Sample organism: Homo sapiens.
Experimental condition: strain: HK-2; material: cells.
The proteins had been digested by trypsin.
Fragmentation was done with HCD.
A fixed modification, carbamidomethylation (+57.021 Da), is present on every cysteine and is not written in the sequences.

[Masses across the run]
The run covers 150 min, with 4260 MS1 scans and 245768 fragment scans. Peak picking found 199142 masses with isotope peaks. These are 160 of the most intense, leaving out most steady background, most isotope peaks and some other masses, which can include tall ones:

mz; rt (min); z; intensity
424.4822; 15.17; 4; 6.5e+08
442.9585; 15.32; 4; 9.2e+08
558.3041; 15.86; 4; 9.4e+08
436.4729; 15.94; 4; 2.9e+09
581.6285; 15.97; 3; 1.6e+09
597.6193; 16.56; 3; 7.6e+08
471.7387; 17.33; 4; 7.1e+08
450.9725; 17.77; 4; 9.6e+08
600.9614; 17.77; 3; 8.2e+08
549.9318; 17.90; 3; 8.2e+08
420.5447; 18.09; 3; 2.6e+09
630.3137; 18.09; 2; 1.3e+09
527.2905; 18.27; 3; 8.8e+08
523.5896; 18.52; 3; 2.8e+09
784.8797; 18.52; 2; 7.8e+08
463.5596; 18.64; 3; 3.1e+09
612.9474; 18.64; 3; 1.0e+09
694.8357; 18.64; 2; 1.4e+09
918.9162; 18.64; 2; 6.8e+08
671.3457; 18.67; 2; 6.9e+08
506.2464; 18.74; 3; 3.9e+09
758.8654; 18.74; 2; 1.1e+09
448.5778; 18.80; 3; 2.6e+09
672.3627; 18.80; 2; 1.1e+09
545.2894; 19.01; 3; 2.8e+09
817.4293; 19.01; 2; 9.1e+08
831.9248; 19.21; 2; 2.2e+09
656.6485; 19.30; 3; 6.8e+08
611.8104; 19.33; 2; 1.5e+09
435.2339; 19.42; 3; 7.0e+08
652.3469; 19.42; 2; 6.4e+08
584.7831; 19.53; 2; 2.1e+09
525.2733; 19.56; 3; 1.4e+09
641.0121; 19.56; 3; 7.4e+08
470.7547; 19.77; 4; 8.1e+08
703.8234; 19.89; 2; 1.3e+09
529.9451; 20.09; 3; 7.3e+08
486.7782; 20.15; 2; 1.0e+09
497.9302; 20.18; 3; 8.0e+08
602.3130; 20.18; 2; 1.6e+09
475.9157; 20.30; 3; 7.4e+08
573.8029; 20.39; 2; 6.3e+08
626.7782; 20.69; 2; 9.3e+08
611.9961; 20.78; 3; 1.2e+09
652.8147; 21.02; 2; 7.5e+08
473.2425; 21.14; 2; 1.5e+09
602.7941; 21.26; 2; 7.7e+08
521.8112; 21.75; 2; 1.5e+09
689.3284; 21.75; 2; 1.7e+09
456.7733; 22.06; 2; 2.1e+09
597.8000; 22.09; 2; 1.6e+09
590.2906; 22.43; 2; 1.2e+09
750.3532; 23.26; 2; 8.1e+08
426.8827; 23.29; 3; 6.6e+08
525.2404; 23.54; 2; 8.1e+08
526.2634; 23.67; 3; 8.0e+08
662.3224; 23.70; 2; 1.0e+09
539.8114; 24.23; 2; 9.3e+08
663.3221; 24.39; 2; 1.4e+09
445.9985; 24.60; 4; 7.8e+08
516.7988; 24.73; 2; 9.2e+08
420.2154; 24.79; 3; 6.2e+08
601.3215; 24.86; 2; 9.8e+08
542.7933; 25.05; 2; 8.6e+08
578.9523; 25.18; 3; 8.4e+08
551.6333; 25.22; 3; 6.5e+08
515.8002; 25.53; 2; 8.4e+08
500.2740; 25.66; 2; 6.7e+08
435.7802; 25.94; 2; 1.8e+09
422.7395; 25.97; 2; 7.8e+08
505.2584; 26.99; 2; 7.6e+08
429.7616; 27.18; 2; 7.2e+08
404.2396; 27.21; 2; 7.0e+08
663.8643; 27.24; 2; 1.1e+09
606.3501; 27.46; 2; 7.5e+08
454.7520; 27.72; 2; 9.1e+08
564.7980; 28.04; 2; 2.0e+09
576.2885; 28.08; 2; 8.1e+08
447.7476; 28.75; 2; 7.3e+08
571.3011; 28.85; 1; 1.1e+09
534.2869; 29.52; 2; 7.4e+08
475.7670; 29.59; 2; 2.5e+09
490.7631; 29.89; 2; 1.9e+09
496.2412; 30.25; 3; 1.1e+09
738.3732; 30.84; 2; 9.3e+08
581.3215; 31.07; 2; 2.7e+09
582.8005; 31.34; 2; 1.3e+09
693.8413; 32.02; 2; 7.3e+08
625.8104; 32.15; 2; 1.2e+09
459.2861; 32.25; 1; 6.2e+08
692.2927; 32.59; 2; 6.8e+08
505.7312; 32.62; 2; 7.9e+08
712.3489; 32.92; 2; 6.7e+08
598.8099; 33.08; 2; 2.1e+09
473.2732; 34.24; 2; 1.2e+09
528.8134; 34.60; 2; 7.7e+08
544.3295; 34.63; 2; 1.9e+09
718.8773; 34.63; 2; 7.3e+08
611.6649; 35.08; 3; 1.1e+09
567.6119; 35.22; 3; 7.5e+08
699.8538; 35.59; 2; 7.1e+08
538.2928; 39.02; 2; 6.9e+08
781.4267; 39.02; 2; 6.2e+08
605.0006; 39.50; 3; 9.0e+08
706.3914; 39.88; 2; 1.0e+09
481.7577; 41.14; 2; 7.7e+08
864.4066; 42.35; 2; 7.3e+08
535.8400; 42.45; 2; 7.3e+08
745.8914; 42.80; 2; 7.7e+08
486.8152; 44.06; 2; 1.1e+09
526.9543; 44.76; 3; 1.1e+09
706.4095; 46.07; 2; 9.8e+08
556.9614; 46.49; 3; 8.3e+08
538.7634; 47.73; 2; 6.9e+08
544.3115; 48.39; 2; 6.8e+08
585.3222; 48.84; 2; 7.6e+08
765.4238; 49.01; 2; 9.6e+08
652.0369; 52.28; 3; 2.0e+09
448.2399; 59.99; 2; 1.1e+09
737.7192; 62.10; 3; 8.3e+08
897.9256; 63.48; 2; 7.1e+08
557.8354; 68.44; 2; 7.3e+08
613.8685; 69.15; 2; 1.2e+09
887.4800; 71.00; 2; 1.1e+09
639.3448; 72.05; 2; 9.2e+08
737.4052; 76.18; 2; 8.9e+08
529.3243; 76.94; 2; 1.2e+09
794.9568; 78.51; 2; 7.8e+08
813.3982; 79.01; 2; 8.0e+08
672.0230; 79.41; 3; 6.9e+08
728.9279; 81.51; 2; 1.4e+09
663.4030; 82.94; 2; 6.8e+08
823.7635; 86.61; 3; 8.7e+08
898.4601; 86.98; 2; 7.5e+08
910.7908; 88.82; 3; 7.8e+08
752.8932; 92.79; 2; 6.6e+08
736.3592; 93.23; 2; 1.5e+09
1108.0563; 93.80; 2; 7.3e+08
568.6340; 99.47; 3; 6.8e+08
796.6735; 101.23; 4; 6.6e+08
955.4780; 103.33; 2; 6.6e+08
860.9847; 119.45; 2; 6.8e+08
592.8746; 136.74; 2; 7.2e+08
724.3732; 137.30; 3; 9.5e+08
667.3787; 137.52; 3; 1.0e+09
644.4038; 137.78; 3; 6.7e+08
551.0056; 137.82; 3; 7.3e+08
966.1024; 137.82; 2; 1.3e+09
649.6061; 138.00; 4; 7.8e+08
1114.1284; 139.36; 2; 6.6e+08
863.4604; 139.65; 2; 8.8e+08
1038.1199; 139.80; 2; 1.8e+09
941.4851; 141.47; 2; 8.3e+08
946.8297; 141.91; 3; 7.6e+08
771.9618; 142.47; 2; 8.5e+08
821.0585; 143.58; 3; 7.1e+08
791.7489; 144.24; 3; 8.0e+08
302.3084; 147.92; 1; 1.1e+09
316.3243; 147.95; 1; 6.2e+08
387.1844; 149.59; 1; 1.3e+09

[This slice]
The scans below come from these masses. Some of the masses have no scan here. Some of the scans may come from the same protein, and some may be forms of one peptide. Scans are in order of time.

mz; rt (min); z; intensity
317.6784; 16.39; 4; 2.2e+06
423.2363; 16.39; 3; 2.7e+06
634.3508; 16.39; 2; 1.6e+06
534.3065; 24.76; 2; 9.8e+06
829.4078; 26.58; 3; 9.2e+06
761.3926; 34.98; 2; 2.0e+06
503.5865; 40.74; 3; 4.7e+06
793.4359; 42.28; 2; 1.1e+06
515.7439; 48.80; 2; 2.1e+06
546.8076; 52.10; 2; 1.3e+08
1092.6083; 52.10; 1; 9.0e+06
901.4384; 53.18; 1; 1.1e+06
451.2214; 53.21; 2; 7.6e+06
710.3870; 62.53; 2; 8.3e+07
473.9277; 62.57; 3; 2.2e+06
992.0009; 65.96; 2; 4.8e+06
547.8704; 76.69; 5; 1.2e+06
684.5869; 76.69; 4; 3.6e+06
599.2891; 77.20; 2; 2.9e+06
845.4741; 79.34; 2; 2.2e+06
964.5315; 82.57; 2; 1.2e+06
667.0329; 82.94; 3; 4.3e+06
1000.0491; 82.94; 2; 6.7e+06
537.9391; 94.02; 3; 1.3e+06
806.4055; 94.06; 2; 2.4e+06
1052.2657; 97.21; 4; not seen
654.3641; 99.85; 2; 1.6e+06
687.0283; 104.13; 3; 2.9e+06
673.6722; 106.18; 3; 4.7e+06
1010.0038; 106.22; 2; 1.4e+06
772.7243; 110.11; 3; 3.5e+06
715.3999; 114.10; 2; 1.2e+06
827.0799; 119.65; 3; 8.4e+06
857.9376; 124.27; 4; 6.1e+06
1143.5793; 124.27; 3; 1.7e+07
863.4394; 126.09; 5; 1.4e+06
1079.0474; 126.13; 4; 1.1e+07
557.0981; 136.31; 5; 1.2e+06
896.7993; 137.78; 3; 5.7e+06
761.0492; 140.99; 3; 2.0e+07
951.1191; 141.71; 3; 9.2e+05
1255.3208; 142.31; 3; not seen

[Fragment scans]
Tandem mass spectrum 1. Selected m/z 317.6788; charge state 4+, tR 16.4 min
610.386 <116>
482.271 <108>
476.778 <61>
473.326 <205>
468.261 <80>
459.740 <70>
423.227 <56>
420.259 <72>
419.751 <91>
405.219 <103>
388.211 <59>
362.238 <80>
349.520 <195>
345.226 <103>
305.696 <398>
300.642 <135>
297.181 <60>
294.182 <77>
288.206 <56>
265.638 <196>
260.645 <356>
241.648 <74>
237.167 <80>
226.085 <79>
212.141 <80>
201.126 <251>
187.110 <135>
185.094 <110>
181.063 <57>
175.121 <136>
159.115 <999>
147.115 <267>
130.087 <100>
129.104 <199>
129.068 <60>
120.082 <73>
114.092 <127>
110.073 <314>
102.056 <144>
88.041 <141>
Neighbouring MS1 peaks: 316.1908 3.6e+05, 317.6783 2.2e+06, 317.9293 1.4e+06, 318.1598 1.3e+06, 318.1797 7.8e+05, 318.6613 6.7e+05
Possible sequences: {"SVENDIHGLRK": "confident, 99%"}
Fragment matches:
y1: 147.12
y4: 473.33
y4^2+: 237.17
y5: 610.39
y5^2+: 305.70
y6^2+: 362.24
y7^2+: 419.75
y8^2+: 476.78
b2: 187.11
y1-H2O: 129.10
y1-NH3: 130.09
y5-NH3^2+: 297.18
y8-NH3^2+: 468.26
a2: 159.12
imm(D): 88.04
imm(E): 102.06
imm(H): 110.07

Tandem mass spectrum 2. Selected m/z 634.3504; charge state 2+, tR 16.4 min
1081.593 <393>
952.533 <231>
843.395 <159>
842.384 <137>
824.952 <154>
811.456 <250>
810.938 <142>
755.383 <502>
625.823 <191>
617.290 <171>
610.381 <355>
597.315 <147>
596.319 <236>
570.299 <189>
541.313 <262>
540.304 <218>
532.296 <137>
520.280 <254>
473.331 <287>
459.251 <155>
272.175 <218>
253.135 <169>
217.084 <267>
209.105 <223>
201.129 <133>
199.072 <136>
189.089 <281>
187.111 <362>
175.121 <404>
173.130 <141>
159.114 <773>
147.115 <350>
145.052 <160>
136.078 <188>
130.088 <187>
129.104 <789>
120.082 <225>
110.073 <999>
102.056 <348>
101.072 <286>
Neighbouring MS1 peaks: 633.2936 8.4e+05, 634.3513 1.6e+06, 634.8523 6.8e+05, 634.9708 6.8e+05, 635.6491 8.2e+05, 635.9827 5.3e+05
Same neutral mass as scan 1, at another charge and at about the same time. Shared peaks include scan 1's b2, y1, y4 and y5.
Possible sequences: {"SVENDIHGLRK": "likely, 80%", "another sequence or form": "unlikely, 20%"}
Fragment matches:
y1: 147.12
y4: 473.33
y5: 610.38
y8: 952.53
y9: 1081.59
b2: 187.11
y1-H2O: 129.10
y1-NH3: 130.09
y9-H2O^2+: 532.30
a2: 159.11
parent-NH3^2+: 625.82
imm(E): 102.06
imm(H): 110.07

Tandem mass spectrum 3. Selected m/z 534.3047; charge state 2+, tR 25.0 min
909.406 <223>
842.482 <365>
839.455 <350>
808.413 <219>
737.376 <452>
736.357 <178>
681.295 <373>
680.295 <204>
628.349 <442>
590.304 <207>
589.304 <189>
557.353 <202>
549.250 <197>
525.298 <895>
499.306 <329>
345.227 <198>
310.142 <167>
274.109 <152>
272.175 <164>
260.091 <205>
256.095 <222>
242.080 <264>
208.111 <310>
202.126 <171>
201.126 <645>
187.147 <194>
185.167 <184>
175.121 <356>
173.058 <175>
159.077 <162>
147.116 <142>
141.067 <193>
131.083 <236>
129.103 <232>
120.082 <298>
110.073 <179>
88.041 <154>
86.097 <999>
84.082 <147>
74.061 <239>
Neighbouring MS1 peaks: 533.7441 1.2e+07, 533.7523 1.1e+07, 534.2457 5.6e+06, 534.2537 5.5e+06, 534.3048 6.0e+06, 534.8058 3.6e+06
Possible sequences: {"QPTLEINPR": "confident, 99%"}
Fragment matches:
y1: 175.12
y2: 272.18
y4: 499.31
y5: 628.35
y7: 842.48
b2-H2O: 208.11
b3-NH3: 310.14
parent-H2O^2+: 525.30
imm(T): 74.06
imm(L/I): 86.10

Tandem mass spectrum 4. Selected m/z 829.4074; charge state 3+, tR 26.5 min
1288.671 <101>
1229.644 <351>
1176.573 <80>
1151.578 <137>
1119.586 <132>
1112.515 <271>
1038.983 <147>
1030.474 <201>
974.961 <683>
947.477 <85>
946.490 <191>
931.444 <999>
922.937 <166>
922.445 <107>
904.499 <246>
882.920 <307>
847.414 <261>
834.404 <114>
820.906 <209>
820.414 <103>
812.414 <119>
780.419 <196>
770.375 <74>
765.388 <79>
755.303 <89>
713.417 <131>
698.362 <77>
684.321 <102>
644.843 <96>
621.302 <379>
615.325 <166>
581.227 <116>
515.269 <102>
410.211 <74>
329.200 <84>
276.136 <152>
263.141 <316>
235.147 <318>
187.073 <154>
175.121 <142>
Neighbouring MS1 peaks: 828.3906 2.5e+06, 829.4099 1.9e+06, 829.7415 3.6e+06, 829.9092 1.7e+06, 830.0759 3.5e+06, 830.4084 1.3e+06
Possible sequences: {"VYFQSPPGAAGEGPGGADDEGPVRR": "probable, 90%"}
Fragment matches:
y1: 175.12
y6: 713.42
y16^2+: 770.38
y18^2+: 834.40
y19^2+: 882.92
y20^2+: 931.44
y21^2+: 974.96
y22^2+: 1038.98
y23^2+: 1112.52
b2: 263.14
b3: 410.21
b9: 947.48
y20-H2O^2+: 922.45
y20-NH3^2+: 922.94
y22-NH3^2+: 1030.47
a2: 235.15
internal GE: 187.07
internal FQ: 276.14

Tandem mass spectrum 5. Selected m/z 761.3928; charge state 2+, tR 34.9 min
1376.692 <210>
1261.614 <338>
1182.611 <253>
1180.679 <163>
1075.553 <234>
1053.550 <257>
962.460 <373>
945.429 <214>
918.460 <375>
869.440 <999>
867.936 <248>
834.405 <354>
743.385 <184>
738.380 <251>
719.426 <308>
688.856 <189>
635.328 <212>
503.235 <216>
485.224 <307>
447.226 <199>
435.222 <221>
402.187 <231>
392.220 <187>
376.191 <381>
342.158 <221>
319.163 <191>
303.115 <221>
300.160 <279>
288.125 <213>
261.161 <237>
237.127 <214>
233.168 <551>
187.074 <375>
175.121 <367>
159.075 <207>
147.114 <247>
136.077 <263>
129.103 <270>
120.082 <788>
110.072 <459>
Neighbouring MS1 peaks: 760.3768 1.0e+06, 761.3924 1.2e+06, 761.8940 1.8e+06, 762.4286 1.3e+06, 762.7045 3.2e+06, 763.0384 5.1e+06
Possible sequences: {"FLDALQNQAEASSK": "confident, 99%"}
Fragment matches:
y1: 147.11
y4: 392.22
y8: 834.41
y9: 962.46
y10: 1075.55
y12: 1261.61
b2: 261.16
b3: 376.19
b4: 447.23
y1-H2O: 129.10
y9-NH3: 945.43
a2: 233.17
internal LDA: 300.16
imm(F): 120.08

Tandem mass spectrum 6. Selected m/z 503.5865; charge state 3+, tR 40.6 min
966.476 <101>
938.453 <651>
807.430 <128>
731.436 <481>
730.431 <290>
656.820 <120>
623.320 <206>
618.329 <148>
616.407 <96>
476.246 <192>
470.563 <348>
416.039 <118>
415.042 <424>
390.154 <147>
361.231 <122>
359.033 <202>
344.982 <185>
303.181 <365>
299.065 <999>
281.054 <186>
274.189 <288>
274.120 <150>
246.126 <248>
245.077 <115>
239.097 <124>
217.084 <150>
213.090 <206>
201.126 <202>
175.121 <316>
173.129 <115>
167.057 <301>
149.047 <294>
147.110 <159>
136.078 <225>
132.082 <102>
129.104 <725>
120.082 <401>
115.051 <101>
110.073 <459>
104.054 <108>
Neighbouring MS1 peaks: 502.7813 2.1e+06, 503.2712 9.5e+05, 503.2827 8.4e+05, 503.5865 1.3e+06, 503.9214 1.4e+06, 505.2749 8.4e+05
Possible sequences: {"VPDMKPSMFDVSR": "likely, 70%", "another sequence or form": "unlikely, 30%"}
Fragment matches:
y1: 175.12
y4: 476.25
y5: 623.32
y8: 938.45
imm(M): 104.05
imm(F): 120.08

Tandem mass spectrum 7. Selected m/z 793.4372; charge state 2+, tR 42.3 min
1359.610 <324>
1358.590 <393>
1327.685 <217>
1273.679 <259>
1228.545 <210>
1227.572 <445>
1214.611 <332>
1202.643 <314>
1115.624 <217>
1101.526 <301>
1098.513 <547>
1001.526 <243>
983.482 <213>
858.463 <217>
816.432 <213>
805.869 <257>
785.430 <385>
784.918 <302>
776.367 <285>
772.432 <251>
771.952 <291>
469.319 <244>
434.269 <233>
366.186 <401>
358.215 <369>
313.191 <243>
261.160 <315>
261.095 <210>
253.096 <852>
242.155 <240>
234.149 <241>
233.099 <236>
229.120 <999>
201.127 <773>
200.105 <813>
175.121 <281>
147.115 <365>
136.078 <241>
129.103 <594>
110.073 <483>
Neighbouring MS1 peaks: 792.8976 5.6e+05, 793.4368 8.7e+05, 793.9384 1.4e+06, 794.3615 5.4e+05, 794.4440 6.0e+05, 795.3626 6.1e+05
Possible sequences: {"AQIASSGLTVEVDAPK": "likely, 75%", "another sequence or form": "unlikely, 25%"}
Fragment matches:
y1: 147.12
y8: 858.46
y12: 1202.64
y13: 1273.68
b2: 200.11
b3: 313.19
y1-H2O: 129.10
parent-NH3^2+: 784.92

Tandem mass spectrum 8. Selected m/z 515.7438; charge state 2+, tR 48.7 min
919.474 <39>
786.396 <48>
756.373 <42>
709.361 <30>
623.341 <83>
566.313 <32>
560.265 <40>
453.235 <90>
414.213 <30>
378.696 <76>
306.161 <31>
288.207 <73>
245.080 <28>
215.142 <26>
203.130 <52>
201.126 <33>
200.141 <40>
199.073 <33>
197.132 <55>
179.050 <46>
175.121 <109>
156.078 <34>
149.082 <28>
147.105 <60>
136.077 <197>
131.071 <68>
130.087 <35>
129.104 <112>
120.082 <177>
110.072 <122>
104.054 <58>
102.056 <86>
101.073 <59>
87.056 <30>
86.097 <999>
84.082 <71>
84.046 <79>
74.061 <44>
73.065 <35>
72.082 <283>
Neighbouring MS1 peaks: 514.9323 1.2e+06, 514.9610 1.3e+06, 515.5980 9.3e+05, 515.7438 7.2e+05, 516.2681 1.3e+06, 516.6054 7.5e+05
Possible sequences: {"EDYGLFMR": "probable, 90%"}
Fragment matches:
y1: 175.12
y2: 306.16
y3: 453.24
y4: 566.31
y5: 623.34
y6: 786.40
b2: 245.08
a1: 102.06
imm(E-H2O): 84.05
imm(L/I): 86.10
imm(M): 104.05
imm(F): 120.08
imm(Y): 136.08

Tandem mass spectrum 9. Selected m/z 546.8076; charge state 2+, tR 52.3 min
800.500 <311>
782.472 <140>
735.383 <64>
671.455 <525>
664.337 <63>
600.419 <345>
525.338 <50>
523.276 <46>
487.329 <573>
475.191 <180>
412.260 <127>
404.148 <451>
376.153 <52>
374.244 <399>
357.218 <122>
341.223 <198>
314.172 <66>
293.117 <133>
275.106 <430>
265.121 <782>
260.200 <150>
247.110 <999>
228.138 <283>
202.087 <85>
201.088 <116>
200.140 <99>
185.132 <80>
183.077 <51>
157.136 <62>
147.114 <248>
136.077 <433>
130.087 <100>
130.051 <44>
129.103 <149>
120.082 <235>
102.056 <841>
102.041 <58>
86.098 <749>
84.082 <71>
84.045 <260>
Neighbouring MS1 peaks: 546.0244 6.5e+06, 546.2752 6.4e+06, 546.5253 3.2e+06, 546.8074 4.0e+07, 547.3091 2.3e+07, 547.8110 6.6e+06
Possible sequences: {"EYEALLNIK": "confident, 99%"}
Fragment matches:
y1: 147.11
y2: 260.20
y3: 374.24
y4: 487.33
y5: 600.42
y6: 671.46
y7: 800.50
b2: 293.12
y1-H2O: 129.10
y1-NH3: 130.09
y3-NH3: 357.22
b2-H2O: 275.11
b3-H2O: 404.15
b4-H2O: 475.19
a1: 102.06
a2: 265.12
internal AL-CO: 157.14
internal EA-H2O: 183.08
internal AL: 185.13
internal LN-CO: 200.14
internal EA: 201.09
internal LN: 228.14
internal LLN: 341.22
internal ALLN: 412.26
imm(E-H2O): 84.05
imm(K-NH3): 84.08
imm(L/I): 86.10
imm(Y): 136.08

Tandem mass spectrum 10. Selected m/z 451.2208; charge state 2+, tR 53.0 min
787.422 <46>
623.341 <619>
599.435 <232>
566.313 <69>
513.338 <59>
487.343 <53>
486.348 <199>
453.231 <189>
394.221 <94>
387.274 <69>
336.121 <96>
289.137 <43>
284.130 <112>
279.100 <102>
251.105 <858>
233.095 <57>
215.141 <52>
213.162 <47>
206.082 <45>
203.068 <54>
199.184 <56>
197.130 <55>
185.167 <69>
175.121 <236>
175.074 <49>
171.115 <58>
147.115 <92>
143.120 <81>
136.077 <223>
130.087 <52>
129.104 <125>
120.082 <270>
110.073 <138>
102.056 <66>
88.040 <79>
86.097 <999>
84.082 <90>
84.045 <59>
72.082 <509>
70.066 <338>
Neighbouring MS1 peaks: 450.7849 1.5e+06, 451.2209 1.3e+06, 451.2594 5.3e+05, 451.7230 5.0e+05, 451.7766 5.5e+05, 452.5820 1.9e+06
Relative to scan 8, this peptide measures about 129.05 Da lighter. The peaks in common include scan 8's y1, y3, y4 and y5.
Possible sequences: {"DYGLFMR": "probable, 90%"}
Fragment matches:
y1: 175.12
y3: 453.23
y4: 566.31
y5: 623.34
b2: 279.10
b3: 336.12
y2-NH3: 289.14
a1: 88.04
a2: 251.11
internal GL-CO: 143.12
internal GL: 171.12
imm(L/I): 86.10
imm(F): 120.08
imm(Y): 136.08

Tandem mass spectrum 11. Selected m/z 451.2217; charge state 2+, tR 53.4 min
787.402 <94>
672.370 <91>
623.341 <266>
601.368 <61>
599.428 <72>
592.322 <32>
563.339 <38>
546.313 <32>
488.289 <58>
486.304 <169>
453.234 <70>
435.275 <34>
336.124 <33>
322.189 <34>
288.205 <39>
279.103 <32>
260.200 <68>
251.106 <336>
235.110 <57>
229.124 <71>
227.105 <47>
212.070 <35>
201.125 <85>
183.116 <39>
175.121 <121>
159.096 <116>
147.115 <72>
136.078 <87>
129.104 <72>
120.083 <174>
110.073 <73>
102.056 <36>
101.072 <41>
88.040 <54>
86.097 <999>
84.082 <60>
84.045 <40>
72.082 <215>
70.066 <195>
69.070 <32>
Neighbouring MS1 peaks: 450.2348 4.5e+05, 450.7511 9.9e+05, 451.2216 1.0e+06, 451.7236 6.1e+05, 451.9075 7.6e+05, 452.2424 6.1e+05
The same precursor as scan 10 and at about the same time. Shared peaks include that scan's b2, b3, y1, y3 and y5.
Possible sequences: {"DYGLFMR": "likely, 70%", "another sequence or form": "unlikely, 30%"}
Fragment matches:
y1: 175.12
y3: 453.23
y5: 623.34
b2: 279.10
b3: 336.12
a1: 88.04
a2: 251.11
imm(L/I): 86.10
imm(F): 120.08
imm(Y): 136.08

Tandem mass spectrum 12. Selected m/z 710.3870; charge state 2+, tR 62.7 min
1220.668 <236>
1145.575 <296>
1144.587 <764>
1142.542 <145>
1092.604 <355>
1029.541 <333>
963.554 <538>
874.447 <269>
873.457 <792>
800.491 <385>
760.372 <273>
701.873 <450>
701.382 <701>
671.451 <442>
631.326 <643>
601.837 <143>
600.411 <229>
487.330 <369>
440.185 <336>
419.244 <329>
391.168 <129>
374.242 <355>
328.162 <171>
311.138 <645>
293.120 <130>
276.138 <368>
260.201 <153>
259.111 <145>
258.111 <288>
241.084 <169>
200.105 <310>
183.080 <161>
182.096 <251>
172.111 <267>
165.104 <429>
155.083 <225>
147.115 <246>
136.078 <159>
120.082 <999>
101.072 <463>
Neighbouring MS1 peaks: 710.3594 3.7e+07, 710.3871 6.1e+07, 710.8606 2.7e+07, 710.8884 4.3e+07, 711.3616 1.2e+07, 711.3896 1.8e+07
Compared with scan 9, this peptide measures about 327.16 Da heavier. Recurring here: scan 9's y1, y2, y3, y4, y5, y6 and y7.
Possible sequences: {"QAQEYEALLNIK": "confident, 99%"}
Fragment matches:
y1: 147.12
y2: 260.20
y3: 374.24
y4: 487.33
y5: 600.41
y6: 671.45
y7: 800.49
y8: 963.55
y9: 1092.60
y10: 1220.67
b2: 200.11
b3: 328.16
y10-H2O^2+: 601.84
b2-H2O: 182.10
b2-NH3: 183.08
b3-NH3: 311.14
b4-NH3: 440.19
b10-H2O: 1142.54
a1: 101.07
a2: 172.11
parent-H2O^2+: 701.38
parent-NH3^2+: 701.87
internal QE: 258.11
imm(Y): 136.08

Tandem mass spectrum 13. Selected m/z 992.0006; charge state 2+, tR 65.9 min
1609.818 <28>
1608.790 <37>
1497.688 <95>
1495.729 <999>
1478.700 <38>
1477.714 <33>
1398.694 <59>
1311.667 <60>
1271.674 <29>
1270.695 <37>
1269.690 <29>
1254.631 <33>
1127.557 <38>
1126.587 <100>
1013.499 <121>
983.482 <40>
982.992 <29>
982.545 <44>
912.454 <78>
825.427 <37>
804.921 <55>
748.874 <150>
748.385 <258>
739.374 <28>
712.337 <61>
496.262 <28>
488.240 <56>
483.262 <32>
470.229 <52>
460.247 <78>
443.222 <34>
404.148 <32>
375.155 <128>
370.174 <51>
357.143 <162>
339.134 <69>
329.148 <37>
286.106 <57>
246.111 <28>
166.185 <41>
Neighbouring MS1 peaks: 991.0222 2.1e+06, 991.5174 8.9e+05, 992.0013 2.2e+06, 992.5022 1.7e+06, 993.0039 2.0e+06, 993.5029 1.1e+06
Possible sequences: {"ESSALPSGQLTSLSEYASR": "confident, 99%"}
Fragment matches:
y4: 496.26
y6: 712.34
y7: 825.43
y8: 912.45
y9: 1013.50
y10: 1126.59
y11: 1254.63
y12: 1311.67
y13: 1398.69
y14: 1495.73
y14^2+: 748.39
y15^2+: 804.92
b4: 375.16
b5: 488.24
b13: 1271.67
y14-NH3: 1478.70
y14-H2O^2+: 739.37
b3-H2O: 286.11
b4-H2O: 357.14
b5-H2O: 470.23
a5: 460.25
parent-H2O^2+: 982.99
parent-NH3^2+: 983.48
internal SSA: 246.11
internal PSGQ: 370.17
internal PSGQL: 483.26

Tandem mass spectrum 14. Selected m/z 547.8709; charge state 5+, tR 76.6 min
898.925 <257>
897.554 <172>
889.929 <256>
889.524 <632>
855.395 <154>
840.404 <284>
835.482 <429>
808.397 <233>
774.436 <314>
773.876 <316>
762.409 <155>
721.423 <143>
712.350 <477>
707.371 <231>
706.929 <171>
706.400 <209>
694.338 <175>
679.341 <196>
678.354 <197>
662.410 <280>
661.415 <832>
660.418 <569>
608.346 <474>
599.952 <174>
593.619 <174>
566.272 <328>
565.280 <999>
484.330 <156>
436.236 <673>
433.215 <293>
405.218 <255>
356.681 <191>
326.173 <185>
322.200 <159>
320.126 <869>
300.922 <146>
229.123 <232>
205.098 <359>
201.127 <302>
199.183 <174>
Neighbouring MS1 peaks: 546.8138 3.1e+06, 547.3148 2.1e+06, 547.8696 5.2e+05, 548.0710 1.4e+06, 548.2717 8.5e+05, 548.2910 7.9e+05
Possible sequences: {"GDHSHLFDSKDPPIYSVGAFENFR": "probable, 90%"}
Fragment matches:
y3: 436.24
y4: 565.28
y5: 712.35
y5^2+: 356.68
y7: 840.40
b14^2+: 773.88
b16^2+: 898.93
y5-H2O: 694.34
b16-H2O^2+: 889.93

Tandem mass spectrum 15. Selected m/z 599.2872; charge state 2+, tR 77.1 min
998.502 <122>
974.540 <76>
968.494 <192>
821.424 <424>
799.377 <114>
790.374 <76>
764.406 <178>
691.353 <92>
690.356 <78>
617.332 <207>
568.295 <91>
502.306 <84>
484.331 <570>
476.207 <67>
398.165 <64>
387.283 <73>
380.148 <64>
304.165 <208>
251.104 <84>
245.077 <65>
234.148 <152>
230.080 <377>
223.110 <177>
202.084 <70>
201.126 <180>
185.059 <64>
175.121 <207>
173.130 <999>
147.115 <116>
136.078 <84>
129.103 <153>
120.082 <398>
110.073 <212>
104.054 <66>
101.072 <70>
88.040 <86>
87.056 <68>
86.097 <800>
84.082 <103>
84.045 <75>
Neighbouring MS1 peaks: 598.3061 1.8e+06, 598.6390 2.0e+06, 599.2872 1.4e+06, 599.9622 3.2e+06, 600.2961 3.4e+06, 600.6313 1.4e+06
Possible sequences: {"DNFGFDDLVR": "confident, 99%"}
Fragment matches:
y1: 175.12
y4: 502.31
y5: 617.33
y6: 764.41
y7: 821.42
y8: 968.49
b2: 230.08
a1: 88.04
a2: 202.08
imm(L/I): 86.10
imm(N): 87.06
imm(F): 120.08

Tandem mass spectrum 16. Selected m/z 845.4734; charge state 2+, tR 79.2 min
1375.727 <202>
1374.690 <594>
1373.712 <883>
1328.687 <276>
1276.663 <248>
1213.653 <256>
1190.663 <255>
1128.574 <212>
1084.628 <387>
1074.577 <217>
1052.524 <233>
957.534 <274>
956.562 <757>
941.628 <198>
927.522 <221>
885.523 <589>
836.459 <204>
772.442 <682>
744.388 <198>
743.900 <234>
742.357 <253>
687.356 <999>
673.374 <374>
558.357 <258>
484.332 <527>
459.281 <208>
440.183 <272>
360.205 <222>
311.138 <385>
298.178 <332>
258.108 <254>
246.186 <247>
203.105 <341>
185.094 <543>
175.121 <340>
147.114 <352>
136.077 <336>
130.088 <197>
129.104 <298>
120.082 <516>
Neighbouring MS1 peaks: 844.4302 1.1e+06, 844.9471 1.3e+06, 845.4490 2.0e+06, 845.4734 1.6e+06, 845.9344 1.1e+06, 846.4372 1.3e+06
Possible sequences: {"QAQEYEALLNIK(carb)VK": "unlikely, 20%", "VLSNRPIM(ox)FRGEVR": "unlikely, 15%", "another sequence or form": "likely, 65%"}
More than one sequence is compatible with the scan.
Fragment matches under the best match:
y1: 147.11
y2: 246.19
y8: 941.63
y1-H2O: 129.10
y1-NH3: 130.09
y11-NH3^2+: 673.37
y13-H2O^2+: 772.44
b3-NH3: 311.14
b4-NH3: 440.18
parent-H2O^2+: 836.46
imm(Y): 136.08

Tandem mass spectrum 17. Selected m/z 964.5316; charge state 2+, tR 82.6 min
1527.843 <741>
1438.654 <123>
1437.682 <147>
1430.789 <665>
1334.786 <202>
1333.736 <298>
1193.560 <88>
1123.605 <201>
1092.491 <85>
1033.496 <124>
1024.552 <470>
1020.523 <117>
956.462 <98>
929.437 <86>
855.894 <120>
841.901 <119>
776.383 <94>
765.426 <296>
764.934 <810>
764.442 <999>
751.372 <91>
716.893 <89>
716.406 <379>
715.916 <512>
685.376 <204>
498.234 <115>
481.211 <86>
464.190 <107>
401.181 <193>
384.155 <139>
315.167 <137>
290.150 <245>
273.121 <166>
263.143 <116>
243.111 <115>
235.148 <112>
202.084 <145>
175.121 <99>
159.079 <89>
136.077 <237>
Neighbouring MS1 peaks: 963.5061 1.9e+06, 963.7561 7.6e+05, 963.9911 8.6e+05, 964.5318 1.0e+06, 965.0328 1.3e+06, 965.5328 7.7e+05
Possible sequences: {"TGNQPPPLVGTYNTLLSR": "probable, 90%"}
Fragment matches:
y1: 175.12
y9: 1024.55
y10: 1123.61
y12: 1333.74
y13: 1430.79
y13^2+: 715.92
y14: 1527.84
y14^2+: 764.44
b2: 159.08
b3: 273.12
b4: 401.18
b5: 498.23
b4-NH3: 384.16
b5-NH3: 481.21
internal NQ: 243.11
imm(Y): 136.08

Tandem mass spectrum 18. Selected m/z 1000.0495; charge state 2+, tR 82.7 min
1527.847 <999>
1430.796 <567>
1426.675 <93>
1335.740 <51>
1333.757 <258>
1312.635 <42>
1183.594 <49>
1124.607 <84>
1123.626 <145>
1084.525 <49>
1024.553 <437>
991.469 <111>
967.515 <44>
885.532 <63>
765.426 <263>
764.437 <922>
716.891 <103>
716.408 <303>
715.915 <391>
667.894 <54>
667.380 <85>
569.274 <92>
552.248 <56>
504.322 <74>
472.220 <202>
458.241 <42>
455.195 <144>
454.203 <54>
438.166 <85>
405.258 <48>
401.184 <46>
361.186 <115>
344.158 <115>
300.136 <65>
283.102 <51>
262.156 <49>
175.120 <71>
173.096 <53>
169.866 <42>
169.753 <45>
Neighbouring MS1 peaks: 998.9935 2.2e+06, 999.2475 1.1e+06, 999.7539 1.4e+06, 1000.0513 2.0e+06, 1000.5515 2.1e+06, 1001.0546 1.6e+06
Compared with scan 17, this peptide measures about 71.04 Da heavier. The peaks in common include scan 17's y1, y9, y10, y12, y13, y13^2+, y14 and y14^2+. Shifted by that mass: that scan's b3 to 344.16 (b4 here), b4 to 472.22 (b5 here), b5 to 569.27 (b6 here).
Possible sequences: {"ATGNQPPPLVGTYNTLLSR": "confident, 99%"}
Fragment matches:
y1: 175.12
y2: 262.16
y8: 967.52
y9: 1024.55
y10: 1123.63
y12: 1333.76
y12^2+: 667.38
y13: 1430.80
y13^2+: 715.92
y14: 1527.85
y14^2+: 764.44
b2: 173.10
b4: 344.16
b5: 472.22
b6: 569.27
b5-H2O: 454.20
b5-NH3: 455.20
b6-NH3: 552.25
internal TGNQ: 401.18
internal PPPLV: 504.32

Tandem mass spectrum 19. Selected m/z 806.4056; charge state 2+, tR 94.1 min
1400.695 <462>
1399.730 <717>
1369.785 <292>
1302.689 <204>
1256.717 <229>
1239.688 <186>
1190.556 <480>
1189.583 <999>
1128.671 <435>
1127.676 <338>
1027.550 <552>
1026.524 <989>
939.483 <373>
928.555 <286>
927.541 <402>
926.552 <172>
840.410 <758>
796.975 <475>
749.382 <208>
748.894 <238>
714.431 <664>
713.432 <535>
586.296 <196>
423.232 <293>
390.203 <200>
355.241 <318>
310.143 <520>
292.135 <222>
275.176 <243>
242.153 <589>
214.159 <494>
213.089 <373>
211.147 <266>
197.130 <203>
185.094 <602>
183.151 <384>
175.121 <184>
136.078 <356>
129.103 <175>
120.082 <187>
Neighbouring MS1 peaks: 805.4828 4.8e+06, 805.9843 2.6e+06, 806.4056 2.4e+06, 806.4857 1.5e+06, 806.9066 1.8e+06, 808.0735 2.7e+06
Possible sequences: {"DPPIYSVGAFENFR": "confident, 99%"}
Fragment matches:
y1: 175.12
y7: 840.41
y8: 939.48
y9: 1026.52
y10: 1189.58
y11: 1302.69
y12: 1399.73
y13^2+: 748.89
b2: 213.09
b3: 310.14
b4: 423.23
b5: 586.30
b3-H2O: 292.14
a2: 185.09
imm(F): 120.08
imm(Y): 136.08
Looks chimeric with: QLLQTVNVPIIDGAK (2+, m/z 804.98): b2 242.15, y3 275.18, b3 355.24, y4 390.20, y7 713.43

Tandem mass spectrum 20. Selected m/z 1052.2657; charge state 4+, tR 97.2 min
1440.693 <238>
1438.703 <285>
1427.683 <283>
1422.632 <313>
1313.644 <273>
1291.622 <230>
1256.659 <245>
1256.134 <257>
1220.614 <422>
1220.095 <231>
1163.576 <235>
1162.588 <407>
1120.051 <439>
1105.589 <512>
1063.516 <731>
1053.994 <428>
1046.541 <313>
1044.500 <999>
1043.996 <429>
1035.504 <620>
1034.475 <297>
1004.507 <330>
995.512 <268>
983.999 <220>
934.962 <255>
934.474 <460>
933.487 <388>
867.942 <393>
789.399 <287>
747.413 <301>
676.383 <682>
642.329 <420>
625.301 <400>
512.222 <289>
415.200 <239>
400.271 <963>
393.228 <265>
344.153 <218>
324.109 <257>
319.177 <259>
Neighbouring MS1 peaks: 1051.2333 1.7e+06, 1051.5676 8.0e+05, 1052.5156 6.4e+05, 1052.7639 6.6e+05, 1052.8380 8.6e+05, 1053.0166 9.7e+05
Possible sequences: {"GSQAANIYCINFNQDASLICVSSDHGTVHIFAAEDPKR": "possible, 60%", "another sequence or form": "possible, 40%"}
Fragment matches:
y3: 400.27
y8: 933.49
y14^2+: 789.40
y19^2+: 1063.52
y20^2+: 1120.05
y22^2+: 1220.10
b4: 344.15
b5: 415.20
b7: 642.33
b6-NH3: 512.22
b7-NH3: 625.30

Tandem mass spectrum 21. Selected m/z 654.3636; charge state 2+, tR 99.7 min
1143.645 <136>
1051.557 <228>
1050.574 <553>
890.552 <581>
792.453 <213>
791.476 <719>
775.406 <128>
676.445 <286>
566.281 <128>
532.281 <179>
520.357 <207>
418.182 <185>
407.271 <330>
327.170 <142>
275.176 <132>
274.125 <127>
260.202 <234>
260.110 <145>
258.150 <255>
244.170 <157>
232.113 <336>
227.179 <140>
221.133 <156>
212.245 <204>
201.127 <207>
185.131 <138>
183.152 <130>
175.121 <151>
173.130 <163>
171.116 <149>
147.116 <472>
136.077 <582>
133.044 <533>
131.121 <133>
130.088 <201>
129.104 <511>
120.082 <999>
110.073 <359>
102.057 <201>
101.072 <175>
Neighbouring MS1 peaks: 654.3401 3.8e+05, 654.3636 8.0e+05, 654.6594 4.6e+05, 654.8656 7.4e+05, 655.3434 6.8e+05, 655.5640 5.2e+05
Possible sequences: {"SGLCVDGVIFLK": "confident, 99%"}
Fragment matches:
y1: 147.12
y2: 260.20
y3: 407.27
y4: 520.36
y6: 676.45
y7: 791.48
y8: 890.55
y9: 1050.57
b3: 258.15
b4: 418.18
y1-H2O: 129.10
y1-NH3: 130.09
internal GL: 171.12
internal CV-CO: 232.11
internal CV: 260.11
internal LC: 274.13
imm(F): 120.08
imm(C(cam)): 133.04

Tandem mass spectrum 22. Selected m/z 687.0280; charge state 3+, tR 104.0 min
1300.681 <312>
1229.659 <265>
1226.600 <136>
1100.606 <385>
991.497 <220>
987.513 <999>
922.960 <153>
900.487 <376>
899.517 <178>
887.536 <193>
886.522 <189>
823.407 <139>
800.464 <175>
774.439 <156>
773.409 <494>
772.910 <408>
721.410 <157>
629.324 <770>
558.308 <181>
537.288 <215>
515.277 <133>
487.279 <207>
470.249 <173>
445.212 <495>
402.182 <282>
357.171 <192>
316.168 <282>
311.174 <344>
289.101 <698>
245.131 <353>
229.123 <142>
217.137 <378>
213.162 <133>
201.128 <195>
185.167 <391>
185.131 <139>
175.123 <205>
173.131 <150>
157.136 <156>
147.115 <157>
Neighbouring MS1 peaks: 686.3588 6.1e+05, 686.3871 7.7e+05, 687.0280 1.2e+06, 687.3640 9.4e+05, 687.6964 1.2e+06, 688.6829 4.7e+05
Possible sequences: {"AGCLLPFAEISGTIPHGYR": "probable, 90%"}
Fragment matches:
y1: 175.12
y5: 629.32
y8: 900.49
y9: 987.51
y10: 1100.61
y12: 1300.68
y14^2+: 772.91
b3: 289.10
b4: 402.18
b5: 515.28
a5: 487.28
internal PFA: 316.17
internal PFAE: 445.21
y14^2+ M+1: 773.41

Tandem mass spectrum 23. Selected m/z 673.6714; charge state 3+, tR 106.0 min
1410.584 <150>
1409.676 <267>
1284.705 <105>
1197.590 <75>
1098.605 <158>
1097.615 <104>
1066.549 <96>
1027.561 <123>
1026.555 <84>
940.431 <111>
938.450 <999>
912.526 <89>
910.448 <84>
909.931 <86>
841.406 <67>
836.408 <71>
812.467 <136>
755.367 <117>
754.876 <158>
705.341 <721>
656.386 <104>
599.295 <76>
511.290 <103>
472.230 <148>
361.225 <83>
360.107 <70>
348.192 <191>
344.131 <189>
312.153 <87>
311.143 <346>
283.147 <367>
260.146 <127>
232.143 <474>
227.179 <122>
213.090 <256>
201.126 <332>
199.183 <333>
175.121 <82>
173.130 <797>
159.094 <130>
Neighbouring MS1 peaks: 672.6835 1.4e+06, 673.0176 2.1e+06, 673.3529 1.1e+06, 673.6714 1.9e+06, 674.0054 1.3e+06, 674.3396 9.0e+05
Possible sequences: {"SIFYVPDMKPSMFDVSR": "confident, 99%"}
Fragment matches:
y1: 175.12
y3: 361.23
y7: 841.41
y8: 938.45
y9: 1066.55
y10: 1197.59
y10^2+: 599.30
y12: 1409.68
y12^2+: 705.34
y13^2+: 754.88
y14^2+: 836.41
b2: 201.13
b3: 348.19
a2: 173.13
internal PD: 213.09
internal MK: 260.15
internal FY-CO: 283.15
internal FY: 311.14
internal PDM: 344.13
internal PDMK: 472.23

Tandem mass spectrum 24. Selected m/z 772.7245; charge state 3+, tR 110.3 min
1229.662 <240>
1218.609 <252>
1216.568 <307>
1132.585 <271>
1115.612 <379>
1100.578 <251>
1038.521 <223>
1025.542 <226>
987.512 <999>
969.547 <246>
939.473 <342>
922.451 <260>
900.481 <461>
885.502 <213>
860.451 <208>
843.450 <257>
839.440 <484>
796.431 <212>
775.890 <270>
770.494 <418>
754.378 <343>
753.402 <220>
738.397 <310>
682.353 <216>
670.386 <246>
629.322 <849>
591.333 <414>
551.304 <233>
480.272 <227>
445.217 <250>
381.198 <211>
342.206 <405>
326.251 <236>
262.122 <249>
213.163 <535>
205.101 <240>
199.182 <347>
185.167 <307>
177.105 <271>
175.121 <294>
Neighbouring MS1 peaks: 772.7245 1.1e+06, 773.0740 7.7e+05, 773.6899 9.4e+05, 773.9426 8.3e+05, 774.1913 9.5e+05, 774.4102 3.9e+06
Against scan 22, the neutral mass is about 257.09 Da heavier. Recurring here: scan 22's y1, y5, y8 and y9.
Possible sequences: {"CPAGCLLPFAEISGTIPHGYR": "probable, 90%"}
Fragment matches:
y1: 175.12
y5: 629.32
y7: 843.45
y8: 900.48
y9: 987.51
y11: 1229.66
b11: 1216.57

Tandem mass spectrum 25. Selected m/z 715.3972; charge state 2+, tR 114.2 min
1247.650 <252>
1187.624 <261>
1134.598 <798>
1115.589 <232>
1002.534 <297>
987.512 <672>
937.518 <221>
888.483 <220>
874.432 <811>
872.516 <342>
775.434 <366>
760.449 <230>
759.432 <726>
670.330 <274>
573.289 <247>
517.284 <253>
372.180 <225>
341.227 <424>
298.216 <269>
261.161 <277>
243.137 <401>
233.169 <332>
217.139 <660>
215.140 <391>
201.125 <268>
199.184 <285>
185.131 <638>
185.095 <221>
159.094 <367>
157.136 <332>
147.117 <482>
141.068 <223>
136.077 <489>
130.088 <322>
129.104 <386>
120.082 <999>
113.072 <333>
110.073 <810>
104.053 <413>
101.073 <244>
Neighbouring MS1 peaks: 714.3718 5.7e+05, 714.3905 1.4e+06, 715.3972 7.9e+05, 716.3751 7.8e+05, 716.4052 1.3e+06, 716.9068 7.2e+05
Possible sequences: {"LEEWILEQLTR": "likely, 65%", "another sequence or form": "unlikely, 35%"}
Fragment matches:
y6: 759.43
y7: 872.52
y9: 1187.62
b2: 243.14
b3: 372.18
a2: 215.14
imm(W): 159.09

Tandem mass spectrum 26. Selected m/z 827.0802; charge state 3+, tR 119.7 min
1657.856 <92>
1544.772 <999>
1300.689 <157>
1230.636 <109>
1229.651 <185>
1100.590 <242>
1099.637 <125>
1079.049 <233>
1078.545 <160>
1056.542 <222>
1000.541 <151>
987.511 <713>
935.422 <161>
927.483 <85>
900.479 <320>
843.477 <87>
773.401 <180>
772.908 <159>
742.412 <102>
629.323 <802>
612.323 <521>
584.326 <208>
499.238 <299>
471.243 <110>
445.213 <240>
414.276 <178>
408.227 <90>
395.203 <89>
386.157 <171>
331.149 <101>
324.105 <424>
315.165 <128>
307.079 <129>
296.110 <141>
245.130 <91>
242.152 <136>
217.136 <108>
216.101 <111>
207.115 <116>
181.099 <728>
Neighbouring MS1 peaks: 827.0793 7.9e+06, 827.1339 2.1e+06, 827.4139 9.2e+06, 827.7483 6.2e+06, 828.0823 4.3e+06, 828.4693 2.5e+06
Relative to scan 24, this peptide measures about 163.07 Da heavier. The peaks in common include that scan's y5, y8, y9 and y11.
Possible sequences: {"YCPAGCLLPFAEISGTIPHGYR": "confident, 99%"}
Fragment matches:
y3: 395.20
y5: 629.32
y5^2+: 315.17
y6: 742.41
y8: 900.48
y9: 987.51
y10: 1100.59
y11: 1229.65
y12: 1300.69
y14: 1544.77
y14^2+: 772.91
y15: 1657.86
y20^2+: 1078.55
b2: 324.11
b8: 935.42
a2: 296.11
internal PF-CO: 217.14
internal PF: 245.13
internal GCL: 331.15
internal CPAG: 386.16
internal PFAE: 445.21
internal PAGCL: 499.24
internal PAGCLL: 612.32
y20^2+ M+1: 1079.05

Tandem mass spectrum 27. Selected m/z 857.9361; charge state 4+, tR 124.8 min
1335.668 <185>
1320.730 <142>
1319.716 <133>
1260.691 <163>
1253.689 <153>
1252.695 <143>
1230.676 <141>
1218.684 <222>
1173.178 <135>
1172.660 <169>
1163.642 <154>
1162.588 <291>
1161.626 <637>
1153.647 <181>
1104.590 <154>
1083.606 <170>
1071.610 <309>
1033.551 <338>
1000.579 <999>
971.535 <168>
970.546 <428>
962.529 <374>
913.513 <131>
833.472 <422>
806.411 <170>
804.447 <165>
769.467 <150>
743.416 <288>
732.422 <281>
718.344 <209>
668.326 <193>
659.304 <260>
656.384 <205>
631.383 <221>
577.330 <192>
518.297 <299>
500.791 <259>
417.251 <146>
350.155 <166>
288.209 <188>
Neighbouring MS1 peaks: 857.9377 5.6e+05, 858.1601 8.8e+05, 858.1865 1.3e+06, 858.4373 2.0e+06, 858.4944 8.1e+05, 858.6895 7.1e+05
Possible sequences: {"YWSQQIEESTTVVTTQSAEVGAAETTLTELR": "probable, 90%"}
Fragment matches:
y2: 288.21
y3: 417.25
y4: 518.30
y5: 631.38
y6: 732.42
y7: 833.47
y8: 962.53
y9: 1033.55
y10: 1104.59
y11: 1161.63
y12: 1260.69
b2: 350.16
Looks chimeric with: VETGILRPGMVVTFAPVNITTEVK (3+, m/z 857.83): b7 769.47, y7 804.45, y9 1000.58, y10 1071.61, b11 1153.65, y11 1218.68

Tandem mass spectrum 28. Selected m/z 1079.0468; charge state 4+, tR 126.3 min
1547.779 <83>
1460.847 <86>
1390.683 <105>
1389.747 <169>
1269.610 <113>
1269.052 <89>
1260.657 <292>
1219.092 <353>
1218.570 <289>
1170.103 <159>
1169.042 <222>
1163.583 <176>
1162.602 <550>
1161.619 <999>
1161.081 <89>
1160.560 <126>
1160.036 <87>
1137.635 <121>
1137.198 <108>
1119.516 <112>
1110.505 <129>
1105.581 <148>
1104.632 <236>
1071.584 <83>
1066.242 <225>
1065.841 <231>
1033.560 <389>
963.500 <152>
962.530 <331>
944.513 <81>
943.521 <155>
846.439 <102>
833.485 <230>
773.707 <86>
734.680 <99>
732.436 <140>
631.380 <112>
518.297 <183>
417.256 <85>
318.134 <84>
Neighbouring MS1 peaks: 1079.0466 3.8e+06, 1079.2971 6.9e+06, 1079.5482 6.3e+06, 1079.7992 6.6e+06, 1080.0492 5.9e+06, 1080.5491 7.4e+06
Compared with scan 27, this peptide measures about 884.44 Da heavier. Recurring here: that scan's y3, y4, y5, y6, y7, y8, y9 and y11.
Possible sequences: {"NREELDKYWSQQIEESTTVVTTQSAEVGAAETTLTELR": "probable, 90%"}
Fragment matches:
y3: 417.26
y4: 518.30
y5: 631.38
y6: 732.44
y7: 833.49
y8: 962.53
y9: 1033.56
y11: 1161.62
y12: 1260.66
y13: 1389.75
y15: 1547.78
b18^2+: 1119.52
b19^2+: 1169.04
b20^2+: 1218.57
y8-H2O: 944.51
b18-H2O^2+: 1110.51
b19-H2O^2+: 1160.04
b19-NH3^2+: 1160.56
internal EST: 318.13

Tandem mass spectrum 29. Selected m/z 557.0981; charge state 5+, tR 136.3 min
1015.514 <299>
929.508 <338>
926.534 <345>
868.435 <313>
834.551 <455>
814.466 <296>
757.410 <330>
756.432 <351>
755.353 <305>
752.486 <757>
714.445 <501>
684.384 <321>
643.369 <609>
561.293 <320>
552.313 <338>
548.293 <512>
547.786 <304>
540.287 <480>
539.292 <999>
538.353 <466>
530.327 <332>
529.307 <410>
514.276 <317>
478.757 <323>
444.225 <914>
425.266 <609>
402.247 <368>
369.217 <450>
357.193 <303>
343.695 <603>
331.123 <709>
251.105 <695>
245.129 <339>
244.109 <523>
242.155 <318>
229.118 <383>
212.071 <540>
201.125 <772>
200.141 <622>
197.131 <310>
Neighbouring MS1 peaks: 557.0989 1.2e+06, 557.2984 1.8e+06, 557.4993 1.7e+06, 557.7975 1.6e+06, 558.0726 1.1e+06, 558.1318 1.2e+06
Possible sequences: {"KKDTEVLFCFEQFDELTLLHLR": "probable, 90%"}
Fragment matches:
y3: 425.27
y4: 538.35
y6: 752.49
y12^2+: 757.41
b7: 814.47
b9^2+: 561.29
y11-NH3^2+: 684.38

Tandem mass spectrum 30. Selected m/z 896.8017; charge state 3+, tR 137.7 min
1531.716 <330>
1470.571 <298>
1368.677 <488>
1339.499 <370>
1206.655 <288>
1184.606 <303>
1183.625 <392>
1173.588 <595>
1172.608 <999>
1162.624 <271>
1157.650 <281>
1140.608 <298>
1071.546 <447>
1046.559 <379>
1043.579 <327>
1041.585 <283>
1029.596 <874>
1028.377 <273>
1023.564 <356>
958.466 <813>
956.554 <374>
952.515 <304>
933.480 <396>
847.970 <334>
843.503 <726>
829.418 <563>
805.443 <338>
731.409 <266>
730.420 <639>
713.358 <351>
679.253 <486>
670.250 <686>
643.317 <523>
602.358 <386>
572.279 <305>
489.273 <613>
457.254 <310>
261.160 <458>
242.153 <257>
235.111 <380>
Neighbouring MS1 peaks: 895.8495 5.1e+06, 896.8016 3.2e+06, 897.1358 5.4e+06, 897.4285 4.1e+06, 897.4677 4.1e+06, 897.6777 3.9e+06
Possible sequences: {"KPGPPWAAFATDEYQWLQIDLNK": "probable, 90%"}
Fragment matches:
y2: 261.16
y4: 489.27
y5: 602.36
y6: 730.42
y7: 843.50
y8: 1029.60
y9: 1157.65
b8: 805.44
b9: 952.52
b10: 1023.56
b13: 1368.68
y9-NH3: 1140.61
y15-H2O^2+: 933.48
Looks chimeric with: HDSEQDNSDNNTIFVQGLGENVTIESVADYFK (4+, m/z 897.18): y4 572.28, y5 643.32, y7 829.42, y8 958.47, y9 1071.55

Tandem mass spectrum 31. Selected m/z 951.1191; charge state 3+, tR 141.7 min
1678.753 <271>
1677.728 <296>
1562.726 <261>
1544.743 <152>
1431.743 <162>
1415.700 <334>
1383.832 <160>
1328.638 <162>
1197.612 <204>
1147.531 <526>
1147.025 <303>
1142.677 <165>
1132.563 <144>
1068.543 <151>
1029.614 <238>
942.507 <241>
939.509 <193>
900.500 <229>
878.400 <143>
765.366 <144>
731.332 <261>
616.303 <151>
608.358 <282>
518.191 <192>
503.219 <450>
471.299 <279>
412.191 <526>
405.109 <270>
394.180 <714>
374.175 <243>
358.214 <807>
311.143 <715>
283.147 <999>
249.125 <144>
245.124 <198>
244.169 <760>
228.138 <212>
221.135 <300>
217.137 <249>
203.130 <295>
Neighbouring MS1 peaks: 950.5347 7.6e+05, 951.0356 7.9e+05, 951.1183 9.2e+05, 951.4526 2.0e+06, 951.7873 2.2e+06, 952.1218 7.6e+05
Possible sequences: {"YFTFPFEEIDFSMEESMIHLPNK": "confident, 99%"}
Fragment matches:
y3: 358.21
y4: 471.30
y5: 608.36
y8: 939.51
y9: 1068.54
y10: 1197.61
y11: 1328.64
y12: 1415.70
y13: 1562.73
y14: 1677.73
y19^2+: 1147.03
b2: 311.14
b3: 412.19
y13-H2O: 1544.74
b3-H2O: 394.18
a2: 283.15
internal FT: 249.13
internal PFE: 374.18
internal PFEE: 503.22
internal PFEEI: 616.30
internal PFEEID: 731.33
y19^2+ M+1: 1147.53

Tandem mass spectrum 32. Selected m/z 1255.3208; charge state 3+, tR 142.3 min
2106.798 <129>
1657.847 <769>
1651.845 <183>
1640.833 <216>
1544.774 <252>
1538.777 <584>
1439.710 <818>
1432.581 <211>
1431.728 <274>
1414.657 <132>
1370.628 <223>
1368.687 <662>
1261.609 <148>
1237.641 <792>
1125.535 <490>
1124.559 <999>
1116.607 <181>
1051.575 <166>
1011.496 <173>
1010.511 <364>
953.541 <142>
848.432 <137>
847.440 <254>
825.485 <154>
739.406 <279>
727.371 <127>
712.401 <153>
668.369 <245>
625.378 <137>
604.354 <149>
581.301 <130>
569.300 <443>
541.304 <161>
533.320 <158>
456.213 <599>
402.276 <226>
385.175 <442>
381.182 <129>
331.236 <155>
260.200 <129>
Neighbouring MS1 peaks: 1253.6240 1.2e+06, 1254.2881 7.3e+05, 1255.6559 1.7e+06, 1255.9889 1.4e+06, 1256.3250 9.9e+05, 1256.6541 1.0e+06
Possible sequences: {"IIPDSVSIQYNEQGLPTGEAIVAMINYNEAMAAIK": "confident, 99%"}
Fragment matches:
y2: 260.20
y3: 331.24
y4: 402.28
y5: 533.32
y6: 604.35
y8: 847.44
y9: 1010.51
y10: 1124.56
y11: 1237.64
y12: 1368.69
y13: 1439.71
y14: 1538.78
y15: 1651.85
b7: 712.40
b8: 825.49
b9: 953.54
b10: 1116.61
b14: 1544.77
b15: 1657.85
b15-NH3: 1640.83
internal PTGE: 385.18
internal PTGEA: 456.21
internal PTGEAI: 569.30

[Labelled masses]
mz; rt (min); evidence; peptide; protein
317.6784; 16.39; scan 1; SVENDIHGLRK; KRT18 (or a close relative)
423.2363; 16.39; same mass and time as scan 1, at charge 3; SVENDIHGLRK; KRT18 (or a close relative)
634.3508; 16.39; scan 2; SVENDIHGLRK (uncertain); KRT18 (or a close relative), if the peptide is right
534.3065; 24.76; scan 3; QPTLEINPR; TRAP1
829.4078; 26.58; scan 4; VYFQSPPGAAGEGPGGADDEGPVRR; PPP1R14B
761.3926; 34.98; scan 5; FLDALQNQAEASSK; TRAP1
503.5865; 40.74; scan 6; VPDMKPSMFDVSR (uncertain); TRAP1, if the peptide is right
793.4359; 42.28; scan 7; AQIASSGLTVEVDAPK (uncertain); KRT18 (or a close relative), if the peptide is right
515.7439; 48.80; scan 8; EDYGLFMR; TRAP1
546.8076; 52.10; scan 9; EYEALLNIK; KRT18 (or a close relative)
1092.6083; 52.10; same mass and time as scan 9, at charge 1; EYEALLNIK; KRT18 (or a close relative)
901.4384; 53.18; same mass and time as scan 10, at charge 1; DYGLFMR; TRAP1
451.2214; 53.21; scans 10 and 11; DYGLFMR; TRAP1
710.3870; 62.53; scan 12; QAQEYEALLNIK; KRT18 (or a close relative)
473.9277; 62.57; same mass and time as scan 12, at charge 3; QAQEYEALLNIK; KRT18 (or a close relative)
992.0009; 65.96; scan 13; ESSALPSGQLTSLSEYASR; TRAP1
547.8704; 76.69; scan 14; GDHSHLFDSKDPPIYSVGAFENFR; RBM12B
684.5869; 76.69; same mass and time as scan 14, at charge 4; GDHSHLFDSKDPPIYSVGAFENFR; RBM12B
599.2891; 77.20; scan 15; DNFGFDDLVR; HAX1
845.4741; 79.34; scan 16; QAQEYEALLNIK(carb)VK (only a guess); KRT18 (or a close relative), if the peptide is right
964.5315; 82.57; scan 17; TGNQPPPLVGTYNTLLSR; DCBLD2
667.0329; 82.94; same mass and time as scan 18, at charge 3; ATGNQPPPLVGTYNTLLSR; DCBLD2
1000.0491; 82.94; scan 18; ATGNQPPPLVGTYNTLLSR; DCBLD2
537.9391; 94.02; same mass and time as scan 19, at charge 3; DPPIYSVGAFENFR; RBM12B
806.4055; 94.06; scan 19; DPPIYSVGAFENFR; RBM12B
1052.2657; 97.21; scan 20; GSQAANIYCINFNQDASLICVSSDHGTVHIFAAEDPKR (uncertain); WDR45B, if the peptide is right
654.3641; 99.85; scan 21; SGLCVDGVIFLK; RBM12B
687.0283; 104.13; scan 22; AGCLLPFAEISGTIPHGYR; DCBLD2
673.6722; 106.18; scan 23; SIFYVPDMKPSMFDVSR; TRAP1
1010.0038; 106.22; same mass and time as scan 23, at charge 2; SIFYVPDMKPSMFDVSR; TRAP1
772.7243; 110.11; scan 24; CPAGCLLPFAEISGTIPHGYR; DCBLD2
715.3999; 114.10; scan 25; LEEWILEQLTR (uncertain); PPP1R14B (or a close relative), if the peptide is right
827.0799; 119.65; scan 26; YCPAGCLLPFAEISGTIPHGYR; DCBLD2
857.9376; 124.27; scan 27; YWSQQIEESTTVVTTQSAEVGAAETTLTELR; KRT18 (or a close relative)
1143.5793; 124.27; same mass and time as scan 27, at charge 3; YWSQQIEESTTVVTTQSAEVGAAETTLTELR; KRT18 (or a close relative)
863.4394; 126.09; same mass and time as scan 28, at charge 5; NREELDKYWSQQIEESTTVVTTQSAEVGAAETTLTELR; KRT18 (or a close relative)
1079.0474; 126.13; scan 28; NREELDKYWSQQIEESTTVVTTQSAEVGAAETTLTELR; KRT18 (or a close relative)
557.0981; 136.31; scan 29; KKDTEVLFCFEQFDELTLLHLR; TRAP1
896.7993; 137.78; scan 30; KPGPPWAAFATDEYQWLQIDLNK; DCBLD2
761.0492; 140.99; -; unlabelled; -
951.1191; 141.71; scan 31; YFTFPFEEIDFSMEESMIHLPNK; AGL
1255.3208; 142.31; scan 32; IIPDSVSIQYNEQGLPTGEAIVAMINYNEAMAAIK; RBM12B

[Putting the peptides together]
- Scans 1, 9, 12, 27 and 28: 5 peptides of Keratin, type I cytoskeletal 18 (KRT18, P05783). These scans cover residues 177-187, 263-300 and 359-370 of its 430 residues. Scans 2, 7 and 16 may belong here too.
- Scans 3, 5, 8, 10, 13, 23 and 29: 7 peptides of Heat shock protein 75 kDa, mitochondrial (TRAP1, Q12931). These scans cover residues 183-196, 341-357, 442-449, 471-489, 519-540 and 639-647 of its 704 residues. Scans 6 and 11 may belong here too.
- Scans 14, 19, 21 and 32: 4 peptides of RNA-binding protein 12B (RBM12B, Q8IXT5). These scans cover residues 176-187, 505-528 and 950-984 of its 1001 residues.
- Scans 17, 18, 22, 24, 26 and 30: 6 peptides of Discoidin, CUB and LCCL domain-containing protein 2 (DCBLD2, Q96PD2). These scans cover residues 210-231, 335-357 and 703-721 of its 775 residues.